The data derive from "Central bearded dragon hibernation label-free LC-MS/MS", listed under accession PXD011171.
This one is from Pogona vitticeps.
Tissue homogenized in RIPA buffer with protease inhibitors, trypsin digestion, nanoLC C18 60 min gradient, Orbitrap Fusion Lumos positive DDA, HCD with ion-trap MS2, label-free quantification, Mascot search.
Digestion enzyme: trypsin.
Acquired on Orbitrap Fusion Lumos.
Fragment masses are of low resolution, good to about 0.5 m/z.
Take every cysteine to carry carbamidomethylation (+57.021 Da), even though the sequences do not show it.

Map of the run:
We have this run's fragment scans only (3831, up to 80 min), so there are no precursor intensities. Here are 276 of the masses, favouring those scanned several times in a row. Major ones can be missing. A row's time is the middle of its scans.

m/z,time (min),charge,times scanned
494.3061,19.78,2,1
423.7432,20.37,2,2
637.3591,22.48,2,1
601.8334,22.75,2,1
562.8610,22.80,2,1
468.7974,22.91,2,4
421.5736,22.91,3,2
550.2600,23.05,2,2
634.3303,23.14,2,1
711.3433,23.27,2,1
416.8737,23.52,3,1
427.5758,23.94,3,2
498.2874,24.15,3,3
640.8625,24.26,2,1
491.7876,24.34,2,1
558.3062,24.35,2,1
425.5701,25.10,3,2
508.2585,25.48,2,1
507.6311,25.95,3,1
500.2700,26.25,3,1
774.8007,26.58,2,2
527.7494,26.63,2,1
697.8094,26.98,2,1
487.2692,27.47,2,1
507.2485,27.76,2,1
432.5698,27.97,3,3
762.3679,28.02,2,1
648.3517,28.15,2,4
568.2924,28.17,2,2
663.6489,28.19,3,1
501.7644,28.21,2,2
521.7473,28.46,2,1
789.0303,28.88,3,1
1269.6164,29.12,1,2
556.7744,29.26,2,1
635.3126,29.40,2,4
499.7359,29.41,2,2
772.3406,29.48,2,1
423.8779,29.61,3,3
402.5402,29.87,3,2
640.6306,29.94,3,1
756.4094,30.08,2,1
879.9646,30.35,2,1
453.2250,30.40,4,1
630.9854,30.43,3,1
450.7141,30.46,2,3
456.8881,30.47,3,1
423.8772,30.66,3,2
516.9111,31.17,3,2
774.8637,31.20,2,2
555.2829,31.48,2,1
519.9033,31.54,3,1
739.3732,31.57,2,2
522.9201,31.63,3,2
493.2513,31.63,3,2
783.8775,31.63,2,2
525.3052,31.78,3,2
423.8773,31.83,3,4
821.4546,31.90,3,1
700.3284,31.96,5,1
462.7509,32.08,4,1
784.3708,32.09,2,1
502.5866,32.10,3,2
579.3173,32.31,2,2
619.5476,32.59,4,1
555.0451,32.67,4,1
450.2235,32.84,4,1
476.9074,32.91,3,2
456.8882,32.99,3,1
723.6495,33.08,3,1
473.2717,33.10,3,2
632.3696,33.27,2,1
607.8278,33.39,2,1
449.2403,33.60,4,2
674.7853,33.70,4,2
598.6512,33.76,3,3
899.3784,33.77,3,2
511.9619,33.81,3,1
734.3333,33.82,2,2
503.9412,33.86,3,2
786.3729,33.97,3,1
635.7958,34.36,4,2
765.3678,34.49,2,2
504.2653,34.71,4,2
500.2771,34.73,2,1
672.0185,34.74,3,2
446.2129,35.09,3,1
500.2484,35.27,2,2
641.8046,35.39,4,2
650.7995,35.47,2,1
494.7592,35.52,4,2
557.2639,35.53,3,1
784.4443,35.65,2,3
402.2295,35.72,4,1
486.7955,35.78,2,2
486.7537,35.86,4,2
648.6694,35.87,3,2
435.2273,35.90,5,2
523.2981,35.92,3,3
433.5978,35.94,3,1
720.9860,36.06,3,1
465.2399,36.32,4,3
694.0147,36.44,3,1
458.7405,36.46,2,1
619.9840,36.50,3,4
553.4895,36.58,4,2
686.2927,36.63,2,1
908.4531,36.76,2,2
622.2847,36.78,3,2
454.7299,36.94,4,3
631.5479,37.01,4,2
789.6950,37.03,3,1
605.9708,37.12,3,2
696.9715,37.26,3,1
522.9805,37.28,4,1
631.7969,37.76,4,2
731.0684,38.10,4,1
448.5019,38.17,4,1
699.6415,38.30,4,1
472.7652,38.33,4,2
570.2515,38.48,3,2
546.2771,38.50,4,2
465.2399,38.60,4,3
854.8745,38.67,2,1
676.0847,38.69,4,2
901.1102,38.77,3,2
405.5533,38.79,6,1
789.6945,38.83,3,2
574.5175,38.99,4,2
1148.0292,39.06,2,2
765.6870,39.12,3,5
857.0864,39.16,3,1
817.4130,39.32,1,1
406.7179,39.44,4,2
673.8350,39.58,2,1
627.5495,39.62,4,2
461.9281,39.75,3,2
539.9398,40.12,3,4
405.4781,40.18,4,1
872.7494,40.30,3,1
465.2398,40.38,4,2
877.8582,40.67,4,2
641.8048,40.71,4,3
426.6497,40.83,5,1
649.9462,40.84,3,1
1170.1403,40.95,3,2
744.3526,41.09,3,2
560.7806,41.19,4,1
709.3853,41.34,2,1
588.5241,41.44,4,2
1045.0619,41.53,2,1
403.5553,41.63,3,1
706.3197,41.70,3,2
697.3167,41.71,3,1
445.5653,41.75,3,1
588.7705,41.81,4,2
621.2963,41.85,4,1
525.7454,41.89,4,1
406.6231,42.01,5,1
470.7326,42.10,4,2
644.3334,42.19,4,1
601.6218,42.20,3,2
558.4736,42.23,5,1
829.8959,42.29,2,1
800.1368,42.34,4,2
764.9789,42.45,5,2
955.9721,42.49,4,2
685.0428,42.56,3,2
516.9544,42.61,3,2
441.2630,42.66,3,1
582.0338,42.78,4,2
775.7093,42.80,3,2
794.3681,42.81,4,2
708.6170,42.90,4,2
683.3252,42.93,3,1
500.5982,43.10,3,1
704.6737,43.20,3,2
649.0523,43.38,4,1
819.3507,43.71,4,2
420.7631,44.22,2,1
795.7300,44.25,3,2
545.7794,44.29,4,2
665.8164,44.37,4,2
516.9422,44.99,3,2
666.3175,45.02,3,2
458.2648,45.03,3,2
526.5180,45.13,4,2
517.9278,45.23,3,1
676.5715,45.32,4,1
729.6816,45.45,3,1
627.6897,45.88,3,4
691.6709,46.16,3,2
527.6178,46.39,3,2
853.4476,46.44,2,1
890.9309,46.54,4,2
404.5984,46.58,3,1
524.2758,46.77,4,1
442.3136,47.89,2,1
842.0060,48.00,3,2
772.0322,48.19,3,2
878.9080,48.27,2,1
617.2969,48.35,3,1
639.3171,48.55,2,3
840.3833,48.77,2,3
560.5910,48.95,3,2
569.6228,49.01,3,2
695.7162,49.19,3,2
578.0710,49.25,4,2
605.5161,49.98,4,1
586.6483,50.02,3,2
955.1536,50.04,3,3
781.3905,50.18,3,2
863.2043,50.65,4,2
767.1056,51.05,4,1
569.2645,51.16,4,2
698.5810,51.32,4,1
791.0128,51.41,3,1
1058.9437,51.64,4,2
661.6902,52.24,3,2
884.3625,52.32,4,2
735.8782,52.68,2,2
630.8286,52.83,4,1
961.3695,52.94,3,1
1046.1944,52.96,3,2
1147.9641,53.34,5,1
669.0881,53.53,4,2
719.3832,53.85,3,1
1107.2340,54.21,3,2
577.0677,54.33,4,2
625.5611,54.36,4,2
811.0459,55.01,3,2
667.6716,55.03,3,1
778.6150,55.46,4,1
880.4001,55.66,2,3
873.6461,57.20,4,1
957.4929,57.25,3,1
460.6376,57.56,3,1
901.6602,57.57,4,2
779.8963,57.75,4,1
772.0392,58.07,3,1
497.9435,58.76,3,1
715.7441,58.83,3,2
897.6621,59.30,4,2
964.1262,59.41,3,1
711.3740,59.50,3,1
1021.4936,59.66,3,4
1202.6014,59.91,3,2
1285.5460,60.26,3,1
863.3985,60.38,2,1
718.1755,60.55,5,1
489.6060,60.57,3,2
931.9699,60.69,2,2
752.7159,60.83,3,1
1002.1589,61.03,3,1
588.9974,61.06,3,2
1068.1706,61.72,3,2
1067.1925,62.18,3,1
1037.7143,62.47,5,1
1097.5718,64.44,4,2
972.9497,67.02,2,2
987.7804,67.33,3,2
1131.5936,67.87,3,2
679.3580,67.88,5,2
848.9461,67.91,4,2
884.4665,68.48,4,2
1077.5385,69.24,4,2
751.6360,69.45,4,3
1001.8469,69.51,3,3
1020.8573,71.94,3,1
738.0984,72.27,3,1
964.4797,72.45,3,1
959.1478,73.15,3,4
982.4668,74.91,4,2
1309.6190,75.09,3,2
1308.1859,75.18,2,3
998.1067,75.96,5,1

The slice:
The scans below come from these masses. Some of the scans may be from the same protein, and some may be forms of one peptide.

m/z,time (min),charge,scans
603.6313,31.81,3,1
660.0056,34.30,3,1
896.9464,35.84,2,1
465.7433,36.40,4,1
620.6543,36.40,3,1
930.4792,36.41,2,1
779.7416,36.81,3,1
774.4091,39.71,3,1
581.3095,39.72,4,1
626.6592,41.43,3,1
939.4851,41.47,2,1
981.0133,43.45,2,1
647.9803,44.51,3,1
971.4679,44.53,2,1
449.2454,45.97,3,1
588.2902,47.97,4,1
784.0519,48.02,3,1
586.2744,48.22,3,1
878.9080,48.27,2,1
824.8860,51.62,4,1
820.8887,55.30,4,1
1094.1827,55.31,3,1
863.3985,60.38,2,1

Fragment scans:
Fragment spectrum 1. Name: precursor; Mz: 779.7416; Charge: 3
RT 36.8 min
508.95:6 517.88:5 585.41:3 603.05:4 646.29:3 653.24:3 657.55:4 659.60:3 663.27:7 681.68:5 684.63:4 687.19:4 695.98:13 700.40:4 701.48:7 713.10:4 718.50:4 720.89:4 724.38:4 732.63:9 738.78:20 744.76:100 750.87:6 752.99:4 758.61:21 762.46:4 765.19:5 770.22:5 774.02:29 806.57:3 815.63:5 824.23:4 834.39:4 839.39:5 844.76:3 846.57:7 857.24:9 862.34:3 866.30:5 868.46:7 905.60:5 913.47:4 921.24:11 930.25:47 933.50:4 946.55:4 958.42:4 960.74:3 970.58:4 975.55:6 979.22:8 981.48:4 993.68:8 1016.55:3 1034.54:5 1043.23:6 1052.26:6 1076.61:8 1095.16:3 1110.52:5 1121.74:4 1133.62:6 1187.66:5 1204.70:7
Annotation:
- y_7, 732.63
- y_8, 846.57
- y_9, 975.55
- y_10, 1076.61
- y_11, 1204.70
- b_8, 834.39
- b_9, 933.50
- b_10, 1034.54
- b_11, 1133.62
- b_18^2+, 946.55
- p-H2O^3+, 774.02
Top hit: VTSREGGM[Oxidation]VTVQTENGKTVTVK - 0.90
Source protein: Myosin-6 (LOC110087834, A0ABM5EJ37)

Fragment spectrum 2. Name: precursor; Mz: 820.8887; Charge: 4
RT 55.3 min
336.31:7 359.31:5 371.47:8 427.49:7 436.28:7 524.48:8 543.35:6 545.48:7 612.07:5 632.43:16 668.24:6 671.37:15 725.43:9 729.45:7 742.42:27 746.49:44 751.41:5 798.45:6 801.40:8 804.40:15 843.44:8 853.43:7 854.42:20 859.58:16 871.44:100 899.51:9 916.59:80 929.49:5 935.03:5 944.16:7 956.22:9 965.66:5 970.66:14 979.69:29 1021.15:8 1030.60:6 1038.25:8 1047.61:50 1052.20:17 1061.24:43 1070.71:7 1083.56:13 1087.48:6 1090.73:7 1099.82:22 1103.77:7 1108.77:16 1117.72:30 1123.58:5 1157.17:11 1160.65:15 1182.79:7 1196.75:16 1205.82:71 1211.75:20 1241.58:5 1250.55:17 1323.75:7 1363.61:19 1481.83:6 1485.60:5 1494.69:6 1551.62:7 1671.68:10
Annotation:
- y_3, 359.31
- y_5, 545.48
- y_6, 632.43
- y_7, 746.49
- y_8, 859.58
- y_9, 916.59
- y_10, 1047.61
- y_10^2+, 524.48
- y_11, 1160.65
- y_12, 1323.75
- y_14, 1481.83
- y_18^2+, 956.22
- y_21^2+, 1099.82
- y_22^2+, 1157.17
- y_23^2+, 1205.82
- y_23^3+, 804.40
- b_4, 543.35
- b_5, 671.37
- b_5^2+, 336.31
- b_6, 742.42
- b_7, 871.44
- b_7^2+, 436.28
- b_9, 1083.56
- b_11, 1241.58
- b_13, 1485.60
- b_15, 1671.68
- b_17^2+, 944.16
- b_18^2+, 979.69
- b_19^2+, 1061.24
- b_20^2+, 1117.72
- b_22^2+, 1211.75
- y_7-NH3, 729.45
- y_9-NH3, 899.51
- y_10-NH3, 1030.60
- y_21-H2O^2+, 1090.73
- y_23-H2O^2+, 1196.75
- b_6-NH3, 725.43
- b_7-H2O, 853.43
- b_7-NH3, 854.42
- b_10-NH3, 1123.58
- b_17-H2O^2+, 935.03
- b_18-H2O^2+, 970.66
- b_19-H2O^2+, 1052.20
- b_20-H2O^2+, 1108.77
- a_7, 843.44
Top hit: QREEQAEPDGTEDADKSAYLMGLNSADLVK - 0.98
Source protein: Myosin-6 (LOC110087834, A0ABM5EJ37)

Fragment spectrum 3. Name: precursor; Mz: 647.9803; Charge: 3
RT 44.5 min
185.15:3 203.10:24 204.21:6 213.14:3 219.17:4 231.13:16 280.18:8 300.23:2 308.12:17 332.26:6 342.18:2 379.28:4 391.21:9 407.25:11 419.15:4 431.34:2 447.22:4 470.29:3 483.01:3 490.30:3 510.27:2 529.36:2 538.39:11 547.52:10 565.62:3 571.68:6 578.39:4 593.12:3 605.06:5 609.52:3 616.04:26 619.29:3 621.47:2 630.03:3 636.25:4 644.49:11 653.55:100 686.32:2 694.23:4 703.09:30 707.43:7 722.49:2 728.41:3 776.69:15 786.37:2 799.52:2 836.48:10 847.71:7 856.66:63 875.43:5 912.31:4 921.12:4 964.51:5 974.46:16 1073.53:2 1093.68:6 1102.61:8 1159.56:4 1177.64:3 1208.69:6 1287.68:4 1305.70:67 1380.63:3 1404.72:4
Annotation:
- y_3, 332.26
- y_4, 431.34
- y_5, 578.39
- y_6, 707.43
- y_7, 836.48
- y_8, 964.51
- y_8^2+, 483.01
- y_9, 1093.68
- y_9^2+, 547.52
- y_10, 1208.69
- y_10^2+, 605.06
- y_11, 1305.70
- y_11^2+, 653.55
- y_12, 1404.72
- y_12^2+, 703.09
- y_13^2+, 776.69
- y_14^2+, 856.66
- y_15^2+, 921.12
- b_2, 231.13
- b_3, 391.21
- y_11-H2O, 1287.68
- y_11-H2O^2+, 644.49
- b_2-H2O, 213.14
- b_5-H2O, 619.29
- a_2, 203.10
- a_4, 510.27
- b_4 or y_9-H2O^2+, 538.39
Top hit: TECFVPDEKEEFVKGK - 0.99
Source protein: Myosin-6 (LOC110087834, A0ABM5EJ37)

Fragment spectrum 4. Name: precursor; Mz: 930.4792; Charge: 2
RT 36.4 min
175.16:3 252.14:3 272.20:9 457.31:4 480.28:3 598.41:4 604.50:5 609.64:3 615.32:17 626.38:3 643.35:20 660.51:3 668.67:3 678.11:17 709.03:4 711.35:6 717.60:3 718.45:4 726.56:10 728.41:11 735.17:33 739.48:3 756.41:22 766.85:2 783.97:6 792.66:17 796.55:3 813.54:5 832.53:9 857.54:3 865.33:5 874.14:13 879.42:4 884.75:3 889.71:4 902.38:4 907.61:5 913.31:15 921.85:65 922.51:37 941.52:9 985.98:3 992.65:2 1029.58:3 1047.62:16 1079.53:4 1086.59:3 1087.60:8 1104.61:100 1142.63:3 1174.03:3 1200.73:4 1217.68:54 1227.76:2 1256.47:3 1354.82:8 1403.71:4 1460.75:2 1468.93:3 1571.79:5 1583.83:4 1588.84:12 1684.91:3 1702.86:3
Annotation:
- y_1, 175.16
- y_2, 272.20
- y_4, 457.31
- y_5, 604.50
- y_6, 718.45
- y_7, 832.53
- y_9, 1047.62
- y_10, 1104.61
- y_11, 1217.68
- y_11^2+, 609.64
- y_12, 1354.82
- y_12^2+, 678.11
- y_13, 1468.93
- y_13^2+, 735.17
- y_14, 1583.83
- y_14^2+, 792.66
- y_15^2+, 874.14
- b_5, 643.35
- b_6, 756.41
- b_7, 813.54
- b_8, 941.52
- b_10, 1142.63
- b_12, 1403.71
- b_13, 1460.75
- b_14, 1588.84
- y_9-H2O, 1029.58
- y_10-H2O, 1086.59
- y_10-NH3, 1087.60
- y_11-NH3, 1200.73
- b_5-NH3, 626.38
- b_6-NH3, 739.48
- b_7-NH3, 796.55
- b_14-NH3, 1571.79
- a_5, 615.32
- a_6, 728.41
- p-H2O^2+, 921.85
Top hit: LYDNHLGKSNNFGKPR - 0.99
Source protein: Myosin-6 (LOC110087834, A0ABM5EJ37)

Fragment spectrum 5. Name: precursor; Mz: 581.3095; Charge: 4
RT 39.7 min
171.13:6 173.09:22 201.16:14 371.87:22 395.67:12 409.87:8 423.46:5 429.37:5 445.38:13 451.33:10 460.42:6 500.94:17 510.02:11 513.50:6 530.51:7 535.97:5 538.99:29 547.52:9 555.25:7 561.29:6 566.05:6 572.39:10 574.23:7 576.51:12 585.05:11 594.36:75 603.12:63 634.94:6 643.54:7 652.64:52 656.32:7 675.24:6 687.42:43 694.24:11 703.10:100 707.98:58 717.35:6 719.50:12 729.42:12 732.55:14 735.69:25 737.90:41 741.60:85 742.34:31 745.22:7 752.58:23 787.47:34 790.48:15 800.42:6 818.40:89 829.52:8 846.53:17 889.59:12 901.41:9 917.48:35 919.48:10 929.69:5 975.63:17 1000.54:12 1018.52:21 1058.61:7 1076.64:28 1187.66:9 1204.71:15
Annotation:
- y_5, 547.52
- y_7, 732.55
- y_8, 846.53
- y_9, 975.63
- y_10, 1076.64
- y_10^2+, 538.99
- y_11, 1204.71
- y_11^2+, 603.12
- y_12^2+, 652.64
- y_13^2+, 703.10
- y_14^2+, 752.58
- y_20^3+, 707.98
- y_21^3+, 741.60
- b_2, 201.16
- b_7, 687.42
- b_8, 818.40
- b_8^2+, 409.87
- b_9, 917.48
- b_10, 1018.52
- b_10^2+, 510.02
- y_8-NH3, 829.52
- y_10-H2O, 1058.61
- y_11-NH3, 1187.66
- y_12-H2O^2+, 643.54
- b_5-H2O, 555.25
- b_8-H2O, 800.42
- b_10-H2O, 1000.54
- b_14-H2O^2+, 729.42
- b_18-H2O^2+, 929.69
- a_2, 173.09
- a_8, 790.48
Top hit: VTSREGGMVTVQTENGKTVTVK with an M+1 precursor - 0.99
Source protein: Myosin-6 (LOC110087834, A0ABM5EJ37)

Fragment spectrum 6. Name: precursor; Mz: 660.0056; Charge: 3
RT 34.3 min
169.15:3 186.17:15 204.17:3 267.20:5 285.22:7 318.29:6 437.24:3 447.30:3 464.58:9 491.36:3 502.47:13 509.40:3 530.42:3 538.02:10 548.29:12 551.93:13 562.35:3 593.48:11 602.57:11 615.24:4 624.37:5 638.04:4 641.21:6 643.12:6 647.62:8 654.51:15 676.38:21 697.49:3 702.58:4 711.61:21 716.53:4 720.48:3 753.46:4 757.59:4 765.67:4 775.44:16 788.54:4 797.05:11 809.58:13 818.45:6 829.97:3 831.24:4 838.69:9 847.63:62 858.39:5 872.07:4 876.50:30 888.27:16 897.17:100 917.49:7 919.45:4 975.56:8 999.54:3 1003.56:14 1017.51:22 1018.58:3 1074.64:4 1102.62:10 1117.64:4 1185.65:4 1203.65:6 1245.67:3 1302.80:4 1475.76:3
Annotation:
- y_2, 204.17
- y_3, 318.29
- y_4, 447.30
- y_5, 548.29
- y_6, 676.38
- y_7, 775.44
- y_8, 876.50
- y_9, 975.56
- y_14^2+, 753.46
- y_15^2+, 797.05
- y_16^2+, 847.63
- y_17^2+, 897.17
- b_2, 186.17
- b_3, 285.22
- b_10, 1003.56
- b_10^2+, 502.47
- b_11, 1102.62
- b_11^2+, 551.93
- b_12, 1203.65
- b_12^2+, 602.57
- b_13, 1302.80
- y_8-H2O, 858.39
- y_16-H2O^2+, 838.69
- b_2-NH3, 169.15
- b_3-H2O, 267.20
- b_12-H2O, 1185.65
- b_12-H2O^2+, 593.48
- b_17^2+ or y_17-H2O^2+, 888.27
Top hit: GKVTSREGGMVTVQTENGK - 0.99
Source protein: Myosin-6 (LOC110087834, A0ABM5EJ37)

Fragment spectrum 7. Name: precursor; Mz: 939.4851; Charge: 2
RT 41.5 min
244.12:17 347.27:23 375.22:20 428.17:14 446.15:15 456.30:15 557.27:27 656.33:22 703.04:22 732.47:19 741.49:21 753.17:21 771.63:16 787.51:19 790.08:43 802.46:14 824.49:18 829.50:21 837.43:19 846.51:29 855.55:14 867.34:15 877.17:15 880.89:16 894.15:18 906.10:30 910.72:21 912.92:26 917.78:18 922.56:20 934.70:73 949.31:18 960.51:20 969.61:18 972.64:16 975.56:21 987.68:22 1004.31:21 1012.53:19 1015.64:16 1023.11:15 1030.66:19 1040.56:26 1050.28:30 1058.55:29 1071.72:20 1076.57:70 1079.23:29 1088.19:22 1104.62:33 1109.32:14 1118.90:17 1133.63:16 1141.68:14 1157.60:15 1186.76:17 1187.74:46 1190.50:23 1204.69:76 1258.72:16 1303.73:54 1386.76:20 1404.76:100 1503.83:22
Relative to scan 1, this peptide measures about 459.25 Da lighter. Recurring here: that scan's y_7, y_8, y_9, y_10 and y_11. Moved by the same mass: scan 1's b_8 to 375.22 (b_4 here).
Annotation:
- y_3, 347.27
- y_7, 732.47
- y_8, 846.51
- y_9, 975.56
- y_10, 1076.57
- y_11, 1204.69
- y_12, 1303.73
- y_13, 1404.76
- y_13^2+, 703.04
- y_14, 1503.83
- b_3, 244.12
- b_4, 375.22
- b_8, 802.46
- y_8-NH3, 829.50
- y_10-H2O, 1058.55
- y_13-H2O, 1386.76
- b_6-H2O, 557.27
- b_7-H2O, 656.33
- y_4 or a_5, 446.15
Top hit: EGGMVTVQTENGKTVTVK - 0.99
Source protein: Myosin-6 (LOC110087834, A0ABM5EJ37)

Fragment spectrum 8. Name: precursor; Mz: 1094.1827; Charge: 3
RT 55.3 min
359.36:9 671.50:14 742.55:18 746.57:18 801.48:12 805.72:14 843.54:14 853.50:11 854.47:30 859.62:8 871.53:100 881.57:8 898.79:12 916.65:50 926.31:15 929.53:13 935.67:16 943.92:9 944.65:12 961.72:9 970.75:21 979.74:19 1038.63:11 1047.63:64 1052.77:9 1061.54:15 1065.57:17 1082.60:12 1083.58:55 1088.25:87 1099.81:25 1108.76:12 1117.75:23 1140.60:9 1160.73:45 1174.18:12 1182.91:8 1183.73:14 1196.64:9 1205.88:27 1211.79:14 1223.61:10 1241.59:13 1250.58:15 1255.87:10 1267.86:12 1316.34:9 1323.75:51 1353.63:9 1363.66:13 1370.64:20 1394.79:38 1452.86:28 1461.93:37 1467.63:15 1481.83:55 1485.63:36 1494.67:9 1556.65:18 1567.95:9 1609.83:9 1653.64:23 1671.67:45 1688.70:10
Same neutral mass as scan 2, in a different charge state and at about the same time. The peaks in common include scan 2's y_8, y_9, y_10, y_11, y_12, y_14, y_21^2+ and y_23^2+.
Annotation:
- y_3, 359.36
- y_7, 746.57
- y_8, 859.62
- y_9, 916.65
- y_10, 1047.63
- y_11, 1160.73
- y_12, 1323.75
- y_13, 1394.79
- y_14, 1481.83
- y_15, 1609.83
- y_15^2+, 805.72
- y_17^2+, 898.79
- y_21^2+, 1099.81
- y_23^2+, 1205.88
- b_5, 671.50
- b_6, 742.55
- b_7, 871.53
- b_9, 1083.58
- b_10, 1140.60
- b_11, 1241.59
- b_12, 1370.64
- b_13, 1485.63
- b_14, 1556.65
- b_15, 1671.67
- b_17^2+, 943.92
- b_18^2+, 979.74
- b_20^2+, 1117.75
- b_22^2+, 1211.79
- b_27^2+, 1461.93
- y_23-H2O^2+, 1196.64
- b_7-H2O, 853.50
- b_9-H2O, 1065.57
- b_11-H2O, 1223.61
- b_12-NH3, 1353.63
- b_13-H2O, 1467.63
- b_20-H2O^2+, 1108.76
- b_21-H2O^2+, 1174.18
- b_24-H2O^2+, 1316.34
- b_27-H2O^2+, 1452.86
- b_29^2+ or y_29-H2O^2+, 1567.95
- p-H2O^3+, 1088.25
Top hit: QREEQAEPDGTEDADKSAYLMGLNSADLVK - 0.98
Source protein: Myosin-6 (LOC110087834, A0ABM5EJ37)

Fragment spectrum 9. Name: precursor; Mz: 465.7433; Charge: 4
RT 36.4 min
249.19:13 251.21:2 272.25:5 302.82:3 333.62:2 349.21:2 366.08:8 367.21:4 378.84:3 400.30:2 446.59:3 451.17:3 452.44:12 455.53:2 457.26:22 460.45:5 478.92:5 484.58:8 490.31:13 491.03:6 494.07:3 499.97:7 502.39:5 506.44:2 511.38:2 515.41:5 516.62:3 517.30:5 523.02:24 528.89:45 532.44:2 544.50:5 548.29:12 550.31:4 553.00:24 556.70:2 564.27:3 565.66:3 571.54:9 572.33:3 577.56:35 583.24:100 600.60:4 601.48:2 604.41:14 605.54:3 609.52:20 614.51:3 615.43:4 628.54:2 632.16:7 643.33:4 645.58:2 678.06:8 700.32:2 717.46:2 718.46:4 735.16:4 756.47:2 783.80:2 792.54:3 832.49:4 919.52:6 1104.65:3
Same neutral mass as scan 4, in a different charge state and at about the same time. The peaks in common include scan 4's y_5, y_6, y_7, y_10, y_11^2+, y_12^2+, y_13^2+ and y_14^2+.
Annotation:
- y_2, 272.25
- y_3, 400.30
- y_4, 457.26
- y_5, 604.41
- y_6, 718.46
- y_7, 832.49
- y_8, 919.52
- y_8^2+, 460.45
- y_10, 1104.65
- y_10^2+, 553.00
- y_11^2+, 609.52
- y_12^2+, 678.06
- y_12^3+, 452.44
- y_13^2+, 735.16
- y_13^3+, 490.31
- y_14^2+, 792.54
- y_14^3+, 528.89
- y_15^3+, 583.24
- b_5, 643.33
- b_6, 756.47
- b_10^2+, 571.54
- a_2, 249.19
- y_14-H2O^3+ or y_14-NH3^3+, 523.02
- y_5 isotope, 605.54
Top hit: LYDNHLGKSNNFGKPR - 0.99
Source protein: Myosin-6 (LOC110087834, A0ABM5EJ37)

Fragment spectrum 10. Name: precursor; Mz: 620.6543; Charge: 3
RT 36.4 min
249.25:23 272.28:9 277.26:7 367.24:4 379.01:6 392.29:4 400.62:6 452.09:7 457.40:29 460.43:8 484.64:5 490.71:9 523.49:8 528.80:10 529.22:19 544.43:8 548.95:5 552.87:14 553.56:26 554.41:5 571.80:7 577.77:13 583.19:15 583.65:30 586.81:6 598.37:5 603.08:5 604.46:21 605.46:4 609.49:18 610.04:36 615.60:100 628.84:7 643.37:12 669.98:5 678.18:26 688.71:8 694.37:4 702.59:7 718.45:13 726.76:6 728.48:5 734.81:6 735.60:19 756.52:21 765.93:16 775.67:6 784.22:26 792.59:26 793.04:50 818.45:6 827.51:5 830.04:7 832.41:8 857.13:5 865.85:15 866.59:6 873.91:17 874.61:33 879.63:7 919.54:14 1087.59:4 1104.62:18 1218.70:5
The same neutral mass as scan 4, at another charge and at about the same time. Recurring here: that scan's y_5, y_6, y_7, y_10, y_11^2+, y_12^2+, y_14^2+ and y_15^2+.
Annotation:
- y_2, 272.28
- y_4, 457.40
- y_5, 604.46
- y_6, 718.45
- y_7, 832.41
- y_8, 919.54
- y_8^2+, 460.43
- y_10, 1104.62
- y_10^2+, 552.87
- y_11^2+, 609.49
- y_12^2+, 678.18
- y_13^3+, 490.71
- y_14^2+, 792.59
- y_14^3+, 528.80
- y_15^2+, 873.91
- y_15^3+, 583.19
- b_2, 277.26
- b_3, 392.29
- b_5, 643.37
- b_6, 756.52
- b_10^2+, 571.80
- b_11^2+, 628.84
- b_12^2+, 702.59
- y_10-NH3, 1087.59
- a_2, 249.25
- a_6, 728.48
- y_5 isotope, 605.46
Top hit: LYDNHLGKSNNFGKPR - 0.99
Source protein: Myosin-6 (LOC110087834, A0ABM5EJ37)

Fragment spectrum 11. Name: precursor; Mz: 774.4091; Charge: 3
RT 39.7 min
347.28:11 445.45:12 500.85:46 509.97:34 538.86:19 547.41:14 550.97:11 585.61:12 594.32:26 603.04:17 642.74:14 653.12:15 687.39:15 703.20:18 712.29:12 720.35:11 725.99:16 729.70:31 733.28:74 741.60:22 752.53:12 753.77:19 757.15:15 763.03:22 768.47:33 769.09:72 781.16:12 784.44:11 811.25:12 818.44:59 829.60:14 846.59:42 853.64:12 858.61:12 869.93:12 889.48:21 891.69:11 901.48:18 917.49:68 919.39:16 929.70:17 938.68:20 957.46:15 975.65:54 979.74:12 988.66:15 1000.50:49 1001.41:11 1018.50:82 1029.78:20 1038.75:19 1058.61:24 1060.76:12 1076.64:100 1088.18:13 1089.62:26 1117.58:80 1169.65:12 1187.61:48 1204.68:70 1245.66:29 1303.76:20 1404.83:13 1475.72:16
Against scan 1, the neutral mass is about 16.00 Da lighter. Shared peaks include scan 1's y_9, y_10 and y_11. Shifted by that mass, divided by the ion's charge: scan 1's b_8 to 818.44, b_9 to 917.49, b_10 to 1018.50, b_11 to 1117.58, b_18^2+ to 938.68.
Annotation:
- y_3, 347.28
- y_5, 547.41
- y_9, 975.65
- y_10, 1076.64
- y_10^2+, 538.86
- y_11, 1204.68
- y_11^2+, 603.04
- y_12, 1303.76
- y_13, 1404.83
- y_13^2+, 703.20
- y_14^2+, 752.53
- y_21^3+, 741.60
- b_7, 687.39
- b_8, 818.44
- b_9, 917.49
- b_10, 1018.50
- b_10^2+, 509.97
- b_11, 1117.58
- b_12, 1245.66
- b_14, 1475.72
- b_18^2+, 938.68
- b_20^2+, 1038.75
- b_21^2+, 1088.18
- b_21^3+, 725.99
- y_10-H2O, 1058.61
- b_10-H2O, 1000.50
- b_18-H2O^2+, 929.70
- b_20-H2O^2+, 1029.78
- a_9, 889.48
- y_8 or y_16^2+, 846.59
- p-H2O^3+, 768.47
- b_10-H2O isotope, 1001.41
Top hit: VTSREGGMVTVQTENGKTVTVK - 0.99
Source protein: Myosin-6 (LOC110087834, A0ABM5EJ37)

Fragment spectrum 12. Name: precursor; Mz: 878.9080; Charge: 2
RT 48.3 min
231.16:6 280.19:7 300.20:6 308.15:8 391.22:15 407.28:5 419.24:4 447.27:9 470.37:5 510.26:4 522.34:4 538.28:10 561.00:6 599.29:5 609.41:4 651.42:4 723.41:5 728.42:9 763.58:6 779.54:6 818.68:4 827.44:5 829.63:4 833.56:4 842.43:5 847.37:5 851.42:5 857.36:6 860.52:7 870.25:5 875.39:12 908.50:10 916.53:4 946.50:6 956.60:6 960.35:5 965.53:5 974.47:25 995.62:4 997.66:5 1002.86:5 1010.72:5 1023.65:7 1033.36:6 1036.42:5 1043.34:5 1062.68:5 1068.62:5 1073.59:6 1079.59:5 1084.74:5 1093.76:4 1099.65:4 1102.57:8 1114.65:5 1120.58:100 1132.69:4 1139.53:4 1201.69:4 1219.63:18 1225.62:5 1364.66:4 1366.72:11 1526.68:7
Against scan 3, the neutral mass is about 185.12 Da lighter. Recurring here: scan 3's b_2 and b_3. Shifted by that mass: that scan's y_6 to 522.34 (y_4 here), y_7 to 651.42 (y_5 here), y_8 to 779.54 (y_6 here), y_9 to 908.50 (y_7 here), y_10 to 1023.65 (y_8 here).
Annotation:
- y_4, 522.34
- y_5, 651.42
- y_6, 779.54
- y_7, 908.50
- y_8, 1023.65
- y_9, 1120.58
- y_9^2+, 561.00
- y_10, 1219.63
- y_11, 1366.72
- y_12, 1526.68
- b_2, 231.16
- b_3, 391.22
- b_4, 538.28
- b_11, 1364.66
- y_9-H2O, 1102.57
- y_10-H2O, 1201.69
- b_8-H2O, 960.35
- a_4, 510.26
- a_5, 609.41
Top hit: TECFVPDEKEEFVK - 0.99
Source protein: Myosin-6 (LOC110087834, A0ABM5EJ37)

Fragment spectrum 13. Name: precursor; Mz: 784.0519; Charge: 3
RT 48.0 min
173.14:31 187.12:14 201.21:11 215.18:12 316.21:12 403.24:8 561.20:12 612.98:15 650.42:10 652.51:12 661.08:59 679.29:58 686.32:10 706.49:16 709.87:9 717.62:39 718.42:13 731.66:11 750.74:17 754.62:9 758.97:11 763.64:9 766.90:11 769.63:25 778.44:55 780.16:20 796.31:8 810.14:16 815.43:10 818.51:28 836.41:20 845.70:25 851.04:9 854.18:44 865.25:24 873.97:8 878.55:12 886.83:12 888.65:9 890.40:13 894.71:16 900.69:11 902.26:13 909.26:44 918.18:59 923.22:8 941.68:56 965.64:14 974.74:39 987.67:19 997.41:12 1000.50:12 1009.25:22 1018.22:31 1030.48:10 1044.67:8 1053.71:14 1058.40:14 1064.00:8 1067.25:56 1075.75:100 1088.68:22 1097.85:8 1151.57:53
Annotation:
- y_11^2+, 661.08
- y_14^2+, 818.51
- y_15^2+, 854.18
- y_16^2+, 918.18
- y_17^2+, 974.74
- y_18^2+, 1018.22
- y_18^3+, 679.29
- y_19^2+, 1075.75
- y_19^3+, 717.62
- b_2, 201.21
- b_3, 316.21
- b_4, 403.24
- b_10, 1030.48
- b_17^2+, 923.22
- b_18^2+, 987.67
- b_20^2+, 1088.68
- y_17-H2O^2+, 965.64
- a_2, 173.14
- p-H2O^3+, 778.44
Top hit: TVDSLQASLDAETRSRNEAMR - 0.99
Source protein: a variant or close relative of Myosin-6 (LOC110087834, A0ABM5EJ37)

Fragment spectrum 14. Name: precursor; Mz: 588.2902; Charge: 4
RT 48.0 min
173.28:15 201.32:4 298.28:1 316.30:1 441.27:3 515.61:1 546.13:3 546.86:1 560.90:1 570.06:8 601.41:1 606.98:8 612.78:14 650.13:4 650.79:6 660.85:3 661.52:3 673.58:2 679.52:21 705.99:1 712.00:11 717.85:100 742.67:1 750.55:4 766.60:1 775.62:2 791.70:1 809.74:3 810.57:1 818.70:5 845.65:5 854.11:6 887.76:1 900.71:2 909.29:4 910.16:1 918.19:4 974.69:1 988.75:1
The same neutral mass as scan 13, in a different charge state and at about the same time. The peaks in common include that scan's b_2, y_11^2+, y_14^2+, y_15^2+ and y_16^2+.
Annotation:
- y_11^2+, 660.85
- y_14^2+, 818.70
- y_14^3+, 546.13
- y_15^2+, 854.11
- y_15^3+, 570.06
- y_16^2+, 918.19
- y_16^3+, 612.78
- y_17^3+, 650.13
- y_20^3+, 750.55
- b_2, 201.32
- a_2, 173.28
Top hit: TVDSLQASLDAETRSRNEAMR - 0.99
Source protein: a variant or close relative of Myosin-6 (LOC110087834, A0ABM5EJ37)

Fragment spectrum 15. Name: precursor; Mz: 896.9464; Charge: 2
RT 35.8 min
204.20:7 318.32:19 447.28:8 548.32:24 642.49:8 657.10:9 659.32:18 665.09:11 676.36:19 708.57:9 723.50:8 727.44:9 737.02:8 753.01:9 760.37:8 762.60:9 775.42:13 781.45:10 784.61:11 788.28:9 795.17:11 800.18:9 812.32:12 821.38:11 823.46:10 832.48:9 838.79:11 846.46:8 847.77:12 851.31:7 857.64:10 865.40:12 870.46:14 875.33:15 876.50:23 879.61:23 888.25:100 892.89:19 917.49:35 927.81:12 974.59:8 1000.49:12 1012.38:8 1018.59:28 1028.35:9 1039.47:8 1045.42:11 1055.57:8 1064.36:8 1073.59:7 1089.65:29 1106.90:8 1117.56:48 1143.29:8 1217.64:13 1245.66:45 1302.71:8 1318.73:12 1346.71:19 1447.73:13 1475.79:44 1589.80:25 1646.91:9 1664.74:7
Compared with scan 6, the neutral mass is about 185.12 Da lighter. Shared peaks include that scan's y_2, y_3, y_4, y_5, y_6, y_7 and y_8. Moved by the same mass: that scan's b_11 to 917.49 (b_9 here), b_12 to 1018.59 (b_10 here), b_13 to 1117.56 (b_11 here).
Annotation:
- y_2, 204.20
- y_3, 318.32
- y_4, 447.28
- y_5, 548.32
- y_6, 676.36
- y_7, 775.42
- y_8, 876.50
- b_9, 917.49
- b_10, 1018.59
- b_11, 1117.56
- b_12, 1245.66
- b_13, 1346.71
- b_14, 1475.79
- b_15, 1589.80
- b_16, 1646.91
- b_10-H2O, 1000.49
- a_12, 1217.64
- a_13, 1318.73
- a_14, 1447.73
- y_6-NH3 or a_7, 659.32
- a_11 or y_10-NH3, 1089.65
- p-H2O^2+, 888.25
Top hit: VTSREGGMVTVQTENGK - 0.99
Source protein: Myosin-6 (LOC110087834, A0ABM5EJ37)

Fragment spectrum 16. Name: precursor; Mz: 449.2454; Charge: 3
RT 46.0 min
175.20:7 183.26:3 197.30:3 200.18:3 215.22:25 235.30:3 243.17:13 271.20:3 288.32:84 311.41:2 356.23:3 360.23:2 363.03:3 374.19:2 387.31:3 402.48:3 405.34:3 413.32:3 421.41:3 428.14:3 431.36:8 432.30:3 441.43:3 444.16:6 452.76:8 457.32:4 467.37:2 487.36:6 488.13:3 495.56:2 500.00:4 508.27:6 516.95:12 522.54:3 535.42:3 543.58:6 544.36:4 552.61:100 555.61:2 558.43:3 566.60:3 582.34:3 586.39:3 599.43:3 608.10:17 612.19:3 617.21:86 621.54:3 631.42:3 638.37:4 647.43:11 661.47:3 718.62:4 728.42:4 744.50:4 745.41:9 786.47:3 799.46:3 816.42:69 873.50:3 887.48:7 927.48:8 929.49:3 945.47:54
Annotation:
- y_1, 175.20
- y_2, 288.32
- y_5, 647.43
- y_6^2+, 402.48
- y_8^2+, 516.95
- y_9^2+, 552.61
- y_10^2+, 617.21
- b_2, 243.17
- b_10^2+, 586.39
- y_2-NH3, 271.20
- y_10-H2O^2+, 608.10
- a_2, 215.22
Top hit: LEAQTRPFDLR - 0.99
Source protein: Myosin-6 (LOC110087834, A0ABM5EJ37)

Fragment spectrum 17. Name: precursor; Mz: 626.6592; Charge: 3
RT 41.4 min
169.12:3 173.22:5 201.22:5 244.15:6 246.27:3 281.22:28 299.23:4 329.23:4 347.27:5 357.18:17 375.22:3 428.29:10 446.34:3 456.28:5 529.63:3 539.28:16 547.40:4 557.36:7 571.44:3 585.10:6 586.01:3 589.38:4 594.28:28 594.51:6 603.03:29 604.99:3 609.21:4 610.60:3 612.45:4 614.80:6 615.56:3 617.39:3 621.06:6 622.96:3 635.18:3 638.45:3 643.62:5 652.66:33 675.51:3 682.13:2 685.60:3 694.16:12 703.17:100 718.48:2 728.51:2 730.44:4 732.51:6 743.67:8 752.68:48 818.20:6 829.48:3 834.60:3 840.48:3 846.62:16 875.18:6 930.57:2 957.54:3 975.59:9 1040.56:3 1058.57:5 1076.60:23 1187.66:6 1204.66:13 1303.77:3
Same neutral mass as scan 7, in a different charge state and at about the same time. Shared peaks include that scan's b_4, y_3, y_7, y_9, y_10, y_11, y_12 and y_13^2+.
Annotation:
- y_2, 246.27
- y_3, 347.27
- y_4, 446.34
- y_5, 547.40
- y_6, 675.51
- y_7, 732.51
- y_9, 975.59
- y_10, 1076.60
- y_10^2+, 539.28
- y_11, 1204.66
- y_11^2+, 603.03
- y_12, 1303.77
- y_12^2+, 652.66
- y_13^2+, 703.17
- y_14^2+, 752.68
- y_15^2+, 818.20
- y_17^2+, 875.18
- b_3, 244.15
- b_4, 375.22
- y_3-H2O, 329.23
- y_4-H2O, 428.29
- y_8-NH3, 829.48
- y_9-H2O, 957.54
- y_11-NH3, 1187.66
- y_13-H2O^2+, 694.16
- b_2-H2O, 169.12
- b_4-H2O, 357.18
- b_5-H2O, 456.28
- b_6-H2O, 557.36
- y_8 or y_16^2+, 846.62
Top hit: EGGMVTVQTENGKTVTVK - 0.99
Source protein: Myosin-6 (LOC110087834, A0ABM5EJ37)

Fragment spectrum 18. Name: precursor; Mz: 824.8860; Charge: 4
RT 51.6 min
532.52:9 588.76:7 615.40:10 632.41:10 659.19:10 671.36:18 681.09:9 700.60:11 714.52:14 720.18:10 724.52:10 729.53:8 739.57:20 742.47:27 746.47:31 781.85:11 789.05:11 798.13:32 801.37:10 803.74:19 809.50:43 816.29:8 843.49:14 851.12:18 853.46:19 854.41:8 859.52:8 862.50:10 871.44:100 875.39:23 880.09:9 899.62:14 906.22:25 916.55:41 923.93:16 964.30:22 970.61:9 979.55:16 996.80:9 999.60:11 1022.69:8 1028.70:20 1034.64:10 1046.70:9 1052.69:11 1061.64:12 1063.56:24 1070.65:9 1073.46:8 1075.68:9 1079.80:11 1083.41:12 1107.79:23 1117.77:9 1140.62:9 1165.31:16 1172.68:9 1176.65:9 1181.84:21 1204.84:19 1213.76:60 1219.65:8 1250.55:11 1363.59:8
Against scan 8, the neutral mass is about 15.99 Da heavier. Recurring here: scan 8's b_6, b_7, b_10, b_18^2+, b_20^2+, y_7, y_8 and y_9. Moved by the same mass, divided by the ion's charge: that scan's b_22^2+ to 1219.65, y_10 to 1063.56, y_11 to 1176.65, y_21^2+ to 1107.79, y_23^2+ to 1213.76.
Annotation:
- y_6, 632.41
- y_7, 746.47
- y_8, 859.52
- y_9, 916.55
- y_10, 1063.56
- y_10^2+, 532.52
- y_11, 1176.65
- y_11^2+, 588.76
- y_18^2+, 964.30
- y_19^2+, 1028.70
- y_21^2+, 1107.79
- y_22^2+, 1165.31
- y_23^2+, 1213.76
- y_23^3+, 809.50
- b_5, 671.36
- b_6, 742.47
- b_7, 871.44
- b_10, 1140.62
- b_18^2+, 979.55
- b_20^2+, 1117.77
- b_22^2+, 1219.65
- y_6-NH3, 615.40
- b_7-H2O, 853.46
- b_18-H2O^2+, 970.61
Top hit: QREEQAEPDGTEDADKSAYLM[Oxidation]GLNSADLVK - 0.99
Source protein: Myosin-6 (LOC110087834, A0ABM5EJ37)

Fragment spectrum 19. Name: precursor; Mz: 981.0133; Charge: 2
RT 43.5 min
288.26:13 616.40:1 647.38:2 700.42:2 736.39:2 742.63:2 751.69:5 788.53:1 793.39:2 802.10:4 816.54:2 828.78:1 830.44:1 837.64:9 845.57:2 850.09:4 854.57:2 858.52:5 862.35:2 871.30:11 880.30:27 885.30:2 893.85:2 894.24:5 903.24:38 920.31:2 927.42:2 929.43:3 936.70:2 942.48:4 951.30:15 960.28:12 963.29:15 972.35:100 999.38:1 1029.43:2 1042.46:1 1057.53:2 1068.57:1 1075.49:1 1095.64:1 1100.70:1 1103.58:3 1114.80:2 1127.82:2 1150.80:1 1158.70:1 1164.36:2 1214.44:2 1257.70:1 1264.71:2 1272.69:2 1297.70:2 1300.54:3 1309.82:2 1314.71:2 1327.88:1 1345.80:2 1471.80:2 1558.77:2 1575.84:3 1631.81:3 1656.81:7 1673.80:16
Relative to scan 16, the neutral mass is about 615.30 Da heavier. The peaks in common include scan 16's y_2 and y_5. Shifted by that mass: scan 16's b_2 to 858.52 (b_7 here).
Annotation:
- y_2, 288.26
- y_5, 647.38
- y_9, 1103.58
- y_12^2+, 751.69
- y_14^2+, 880.30
- b_7, 858.52
- b_8, 929.43
- b_9, 1057.53
- b_11, 1314.71
- b_13, 1558.77
- b_14, 1673.80
- b_14^2+, 837.64
- y_12-H2O^2+, 742.63
- y_14-H2O^2+, 871.30
- b_14-NH3, 1656.81
- p-H2O^2+, 972.35
Top hit: SDKERLEAQTRPFDLR - 0.99
Source protein: Myosin-6 (LOC110087834, A0ABM5EJ37)

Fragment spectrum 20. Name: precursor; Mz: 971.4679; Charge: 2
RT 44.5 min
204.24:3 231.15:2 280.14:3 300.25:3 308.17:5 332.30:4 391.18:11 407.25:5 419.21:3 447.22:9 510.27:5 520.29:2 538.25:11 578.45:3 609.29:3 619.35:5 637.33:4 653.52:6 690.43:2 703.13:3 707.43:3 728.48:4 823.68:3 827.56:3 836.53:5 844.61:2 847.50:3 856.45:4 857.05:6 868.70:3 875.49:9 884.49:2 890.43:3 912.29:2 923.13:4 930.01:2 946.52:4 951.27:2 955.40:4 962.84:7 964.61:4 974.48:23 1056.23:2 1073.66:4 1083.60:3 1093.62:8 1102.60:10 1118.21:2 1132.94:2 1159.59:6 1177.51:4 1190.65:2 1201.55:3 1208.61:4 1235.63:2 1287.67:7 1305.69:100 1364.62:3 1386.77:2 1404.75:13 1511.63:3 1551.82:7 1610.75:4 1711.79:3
Same neutral mass as scan 3, in a different charge state and at about the same time. Shared peaks include scan 3's y_7, y_8, y_9, y_10, y_11, y_11^2+, y_12 and y_14^2+.
Annotation:
- y_2, 204.24
- y_3, 332.30
- y_5, 578.45
- y_6, 707.43
- y_7, 836.53
- y_8, 964.61
- y_9, 1093.62
- y_10, 1208.61
- y_11, 1305.69
- y_11^2+, 653.52
- y_12, 1404.75
- y_13, 1551.82
- y_14, 1711.79
- y_14^2+, 856.45
- b_2, 231.15
- b_3, 391.18
- b_4, 538.25
- b_5, 637.33
- b_10, 1235.63
- b_11, 1364.62
- b_12, 1511.63
- b_13, 1610.75
- y_6-NH3, 690.43
- y_8-H2O, 946.52
- y_10-H2O, 1190.65
- y_11-H2O, 1287.67
- y_12-H2O, 1386.77
- b_4-H2O, 520.29
- b_5-H2O, 619.35
- a_4, 510.27
- a_5, 609.29
Top hit: TECFVPDEKEEFVKGK - 0.99
Source protein: Myosin-6 (LOC110087834, A0ABM5EJ37)

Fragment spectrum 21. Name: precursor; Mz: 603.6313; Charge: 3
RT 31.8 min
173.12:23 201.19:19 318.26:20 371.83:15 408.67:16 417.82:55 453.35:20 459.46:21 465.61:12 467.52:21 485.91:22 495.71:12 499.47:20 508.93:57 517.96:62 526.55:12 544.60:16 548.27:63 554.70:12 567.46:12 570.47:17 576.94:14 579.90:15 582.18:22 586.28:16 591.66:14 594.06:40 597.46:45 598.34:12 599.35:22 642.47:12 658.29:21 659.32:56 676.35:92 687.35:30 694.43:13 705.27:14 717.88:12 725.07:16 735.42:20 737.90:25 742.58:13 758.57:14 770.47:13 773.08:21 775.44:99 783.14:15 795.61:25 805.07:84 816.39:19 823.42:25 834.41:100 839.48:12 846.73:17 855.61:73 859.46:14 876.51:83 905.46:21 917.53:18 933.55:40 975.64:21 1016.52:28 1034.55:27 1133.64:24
Relative to scan 15, this peptide measures about 15.99 Da heavier. The peaks in common include scan 15's y_3, y_5, y_6, y_7 and y_8. Moved by the same mass: that scan's b_9 to 933.55, b_10 to 1034.55, b_11 to 1133.64.
Annotation:
- y_3, 318.26
- y_5, 548.27
- y_6, 676.35
- y_7, 775.44
- y_8, 876.51
- y_9, 975.64
- y_15^2+, 805.07
- y_16^2+, 855.61
- b_2, 201.19
- b_7, 687.35
- b_8, 834.41
- b_8^2+, 417.82
- b_9, 933.55
- b_9^2+, 467.52
- b_10, 1034.55
- b_10^2+, 517.96
- b_11, 1133.64
- b_11^2+, 567.46
- y_8-NH3, 859.46
- b_8-H2O, 816.39
- b_10-H2O, 1016.52
- b_10-H2O^2+, 508.93
- a_2, 173.12
- y_6-NH3 or a_7, 659.32
Top hit: VTSREGGM[Oxidation]VTVQTENGK - 0.99
Source protein: Myosin-6 (LOC110087834, A0ABM5EJ37)

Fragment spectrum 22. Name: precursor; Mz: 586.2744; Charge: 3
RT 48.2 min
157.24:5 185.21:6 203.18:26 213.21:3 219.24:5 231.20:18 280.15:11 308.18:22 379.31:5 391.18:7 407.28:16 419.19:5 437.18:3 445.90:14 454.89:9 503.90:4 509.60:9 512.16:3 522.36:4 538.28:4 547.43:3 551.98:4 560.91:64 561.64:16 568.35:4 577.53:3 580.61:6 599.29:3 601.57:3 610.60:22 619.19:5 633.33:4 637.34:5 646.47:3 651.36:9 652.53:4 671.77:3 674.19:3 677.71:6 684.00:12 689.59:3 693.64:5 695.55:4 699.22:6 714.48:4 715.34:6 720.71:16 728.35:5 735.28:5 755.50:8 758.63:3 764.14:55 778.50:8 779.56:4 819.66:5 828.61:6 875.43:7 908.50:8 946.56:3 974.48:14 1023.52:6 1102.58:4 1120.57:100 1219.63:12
Same neutral mass as scan 12, in a different charge state and at about the same time. Recurring here: scan 12's b_4, y_4, y_5, y_7, y_8, y_9, y_9^2+ and y_10.
Annotation:
- y_4, 522.36
- y_5, 651.36
- y_7, 908.50
- y_7^2+, 454.89
- y_8, 1023.52
- y_9, 1120.57
- y_9^2+, 560.91
- y_10, 1219.63
- y_10^2+, 610.60
- y_10^3+, 407.28
- y_11^2+, 684.00
- y_12^2+, 764.14
- y_12^3+, 509.60
- y_13^2+, 828.61
- b_2, 231.20
- b_3, 391.18
- b_4, 538.28
- b_5, 637.34
- y_5-H2O, 633.33
- y_7-H2O^2+, 445.90
- y_9-H2O, 1102.58
- b_2-H2O, 213.21
- b_5-H2O, 619.19
- a_2, 203.18
- y_5 isotope, 652.53
Top hit: TECFVPDEKEEFVK - 0.99
Source protein: Myosin-6 (LOC110087834, A0ABM5EJ37)

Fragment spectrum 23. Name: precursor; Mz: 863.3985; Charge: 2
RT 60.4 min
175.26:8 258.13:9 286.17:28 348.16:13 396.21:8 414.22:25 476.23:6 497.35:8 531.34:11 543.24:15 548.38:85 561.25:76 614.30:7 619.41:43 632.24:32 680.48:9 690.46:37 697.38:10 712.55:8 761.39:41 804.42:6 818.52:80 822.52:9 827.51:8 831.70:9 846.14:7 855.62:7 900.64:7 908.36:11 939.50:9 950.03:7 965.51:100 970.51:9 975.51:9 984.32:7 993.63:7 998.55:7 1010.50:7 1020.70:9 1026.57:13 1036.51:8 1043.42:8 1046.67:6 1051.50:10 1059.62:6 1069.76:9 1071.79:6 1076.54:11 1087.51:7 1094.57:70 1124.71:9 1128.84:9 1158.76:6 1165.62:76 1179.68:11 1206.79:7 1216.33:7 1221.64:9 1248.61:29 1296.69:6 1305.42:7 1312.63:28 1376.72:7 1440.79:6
Annotation:
- y_1, 175.26
- y_4, 548.38
- y_5, 619.41
- y_6, 690.46
- y_8, 818.52
- y_9, 965.51
- y_10, 1094.57
- y_11, 1165.62
- y_12, 1312.63
- y_13, 1440.79
- b_3, 286.17
- b_4, 414.22
- b_5, 561.25
- b_6, 632.24
- b_8, 908.36
- b_10, 1036.51
- y_4-NH3, 531.34
- y_10-H2O, 1076.54
- b_4-H2O, 396.21
- b_5-H2O, 543.24
- b_6-H2O, 614.30
- a_3, 258.13
- y_7 or b_7, 761.39
Top hit: [Acetyl]-GDAQM[Oxidation]AEFGAAAPYLR - 0.99
Source protein: Myosin-6 (LOC110087834, A0ABM5EJ37)

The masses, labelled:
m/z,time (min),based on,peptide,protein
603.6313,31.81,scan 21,VTSREGGM[Oxidation]VTVQTENGK,Myosin-6 (A0ABM5EJ37)
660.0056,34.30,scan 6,GKVTSREGGMVTVQTENGK,Myosin-6 (A0ABM5EJ37)
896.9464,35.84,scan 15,VTSREGGMVTVQTENGK,Myosin-6 (A0ABM5EJ37)
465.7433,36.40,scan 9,LYDNHLGKSNNFGKPR,Myosin-6 (A0ABM5EJ37)
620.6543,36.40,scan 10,LYDNHLGKSNNFGKPR,Myosin-6 (A0ABM5EJ37)
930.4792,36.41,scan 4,LYDNHLGKSNNFGKPR,Myosin-6 (A0ABM5EJ37)
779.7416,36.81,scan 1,VTSREGGM[Oxidation]VTVQTENGKTVTVK,Myosin-6 (A0ABM5EJ37)
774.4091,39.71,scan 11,VTSREGGMVTVQTENGKTVTVK,Myosin-6 (A0ABM5EJ37)
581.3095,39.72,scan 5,VTSREGGMVTVQTENGKTVTVK with an M+1 precursor,Myosin-6 (A0ABM5EJ37)
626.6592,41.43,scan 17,EGGMVTVQTENGKTVTVK,Myosin-6 (A0ABM5EJ37)
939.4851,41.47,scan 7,EGGMVTVQTENGKTVTVK,Myosin-6 (A0ABM5EJ37)
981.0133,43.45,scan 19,SDKERLEAQTRPFDLR,Myosin-6 (A0ABM5EJ37)
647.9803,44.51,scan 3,TECFVPDEKEEFVKGK,Myosin-6 (A0ABM5EJ37)
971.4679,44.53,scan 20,TECFVPDEKEEFVKGK,Myosin-6 (A0ABM5EJ37)
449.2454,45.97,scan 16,LEAQTRPFDLR,Myosin-6 (A0ABM5EJ37)
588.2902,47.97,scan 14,TVDSLQASLDAETRSRNEAMR,a variant or close relative of Myosin-6 (A0ABM5EJ37)
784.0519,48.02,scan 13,TVDSLQASLDAETRSRNEAMR,a variant or close relative of Myosin-6 (A0ABM5EJ37)
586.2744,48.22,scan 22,TECFVPDEKEEFVK,Myosin-6 (A0ABM5EJ37)
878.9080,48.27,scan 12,TECFVPDEKEEFVK,Myosin-6 (A0ABM5EJ37)
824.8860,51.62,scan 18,QREEQAEPDGTEDADKSAYLM[Oxidation]GLNSADLVK,Myosin-6 (A0ABM5EJ37)
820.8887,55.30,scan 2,QREEQAEPDGTEDADKSAYLMGLNSADLVK,Myosin-6 (A0ABM5EJ37)
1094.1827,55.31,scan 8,QREEQAEPDGTEDADKSAYLMGLNSADLVK,Myosin-6 (A0ABM5EJ37)
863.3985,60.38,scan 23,[Acetyl]-GDAQM[Oxidation]AEFGAAAPYLR,Myosin-6 (A0ABM5EJ37)

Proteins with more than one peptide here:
- Scans 1, 2, 3, 4, 5, 6, 7, 8, 9, 10, 11, 12, 13, 14, 15, 16, 17, 18, 19, 20, 21, 22 and 23: 12 peptides of Myosin-6 (LOC110087834, A0ABM5EJ37) or of its close relatives.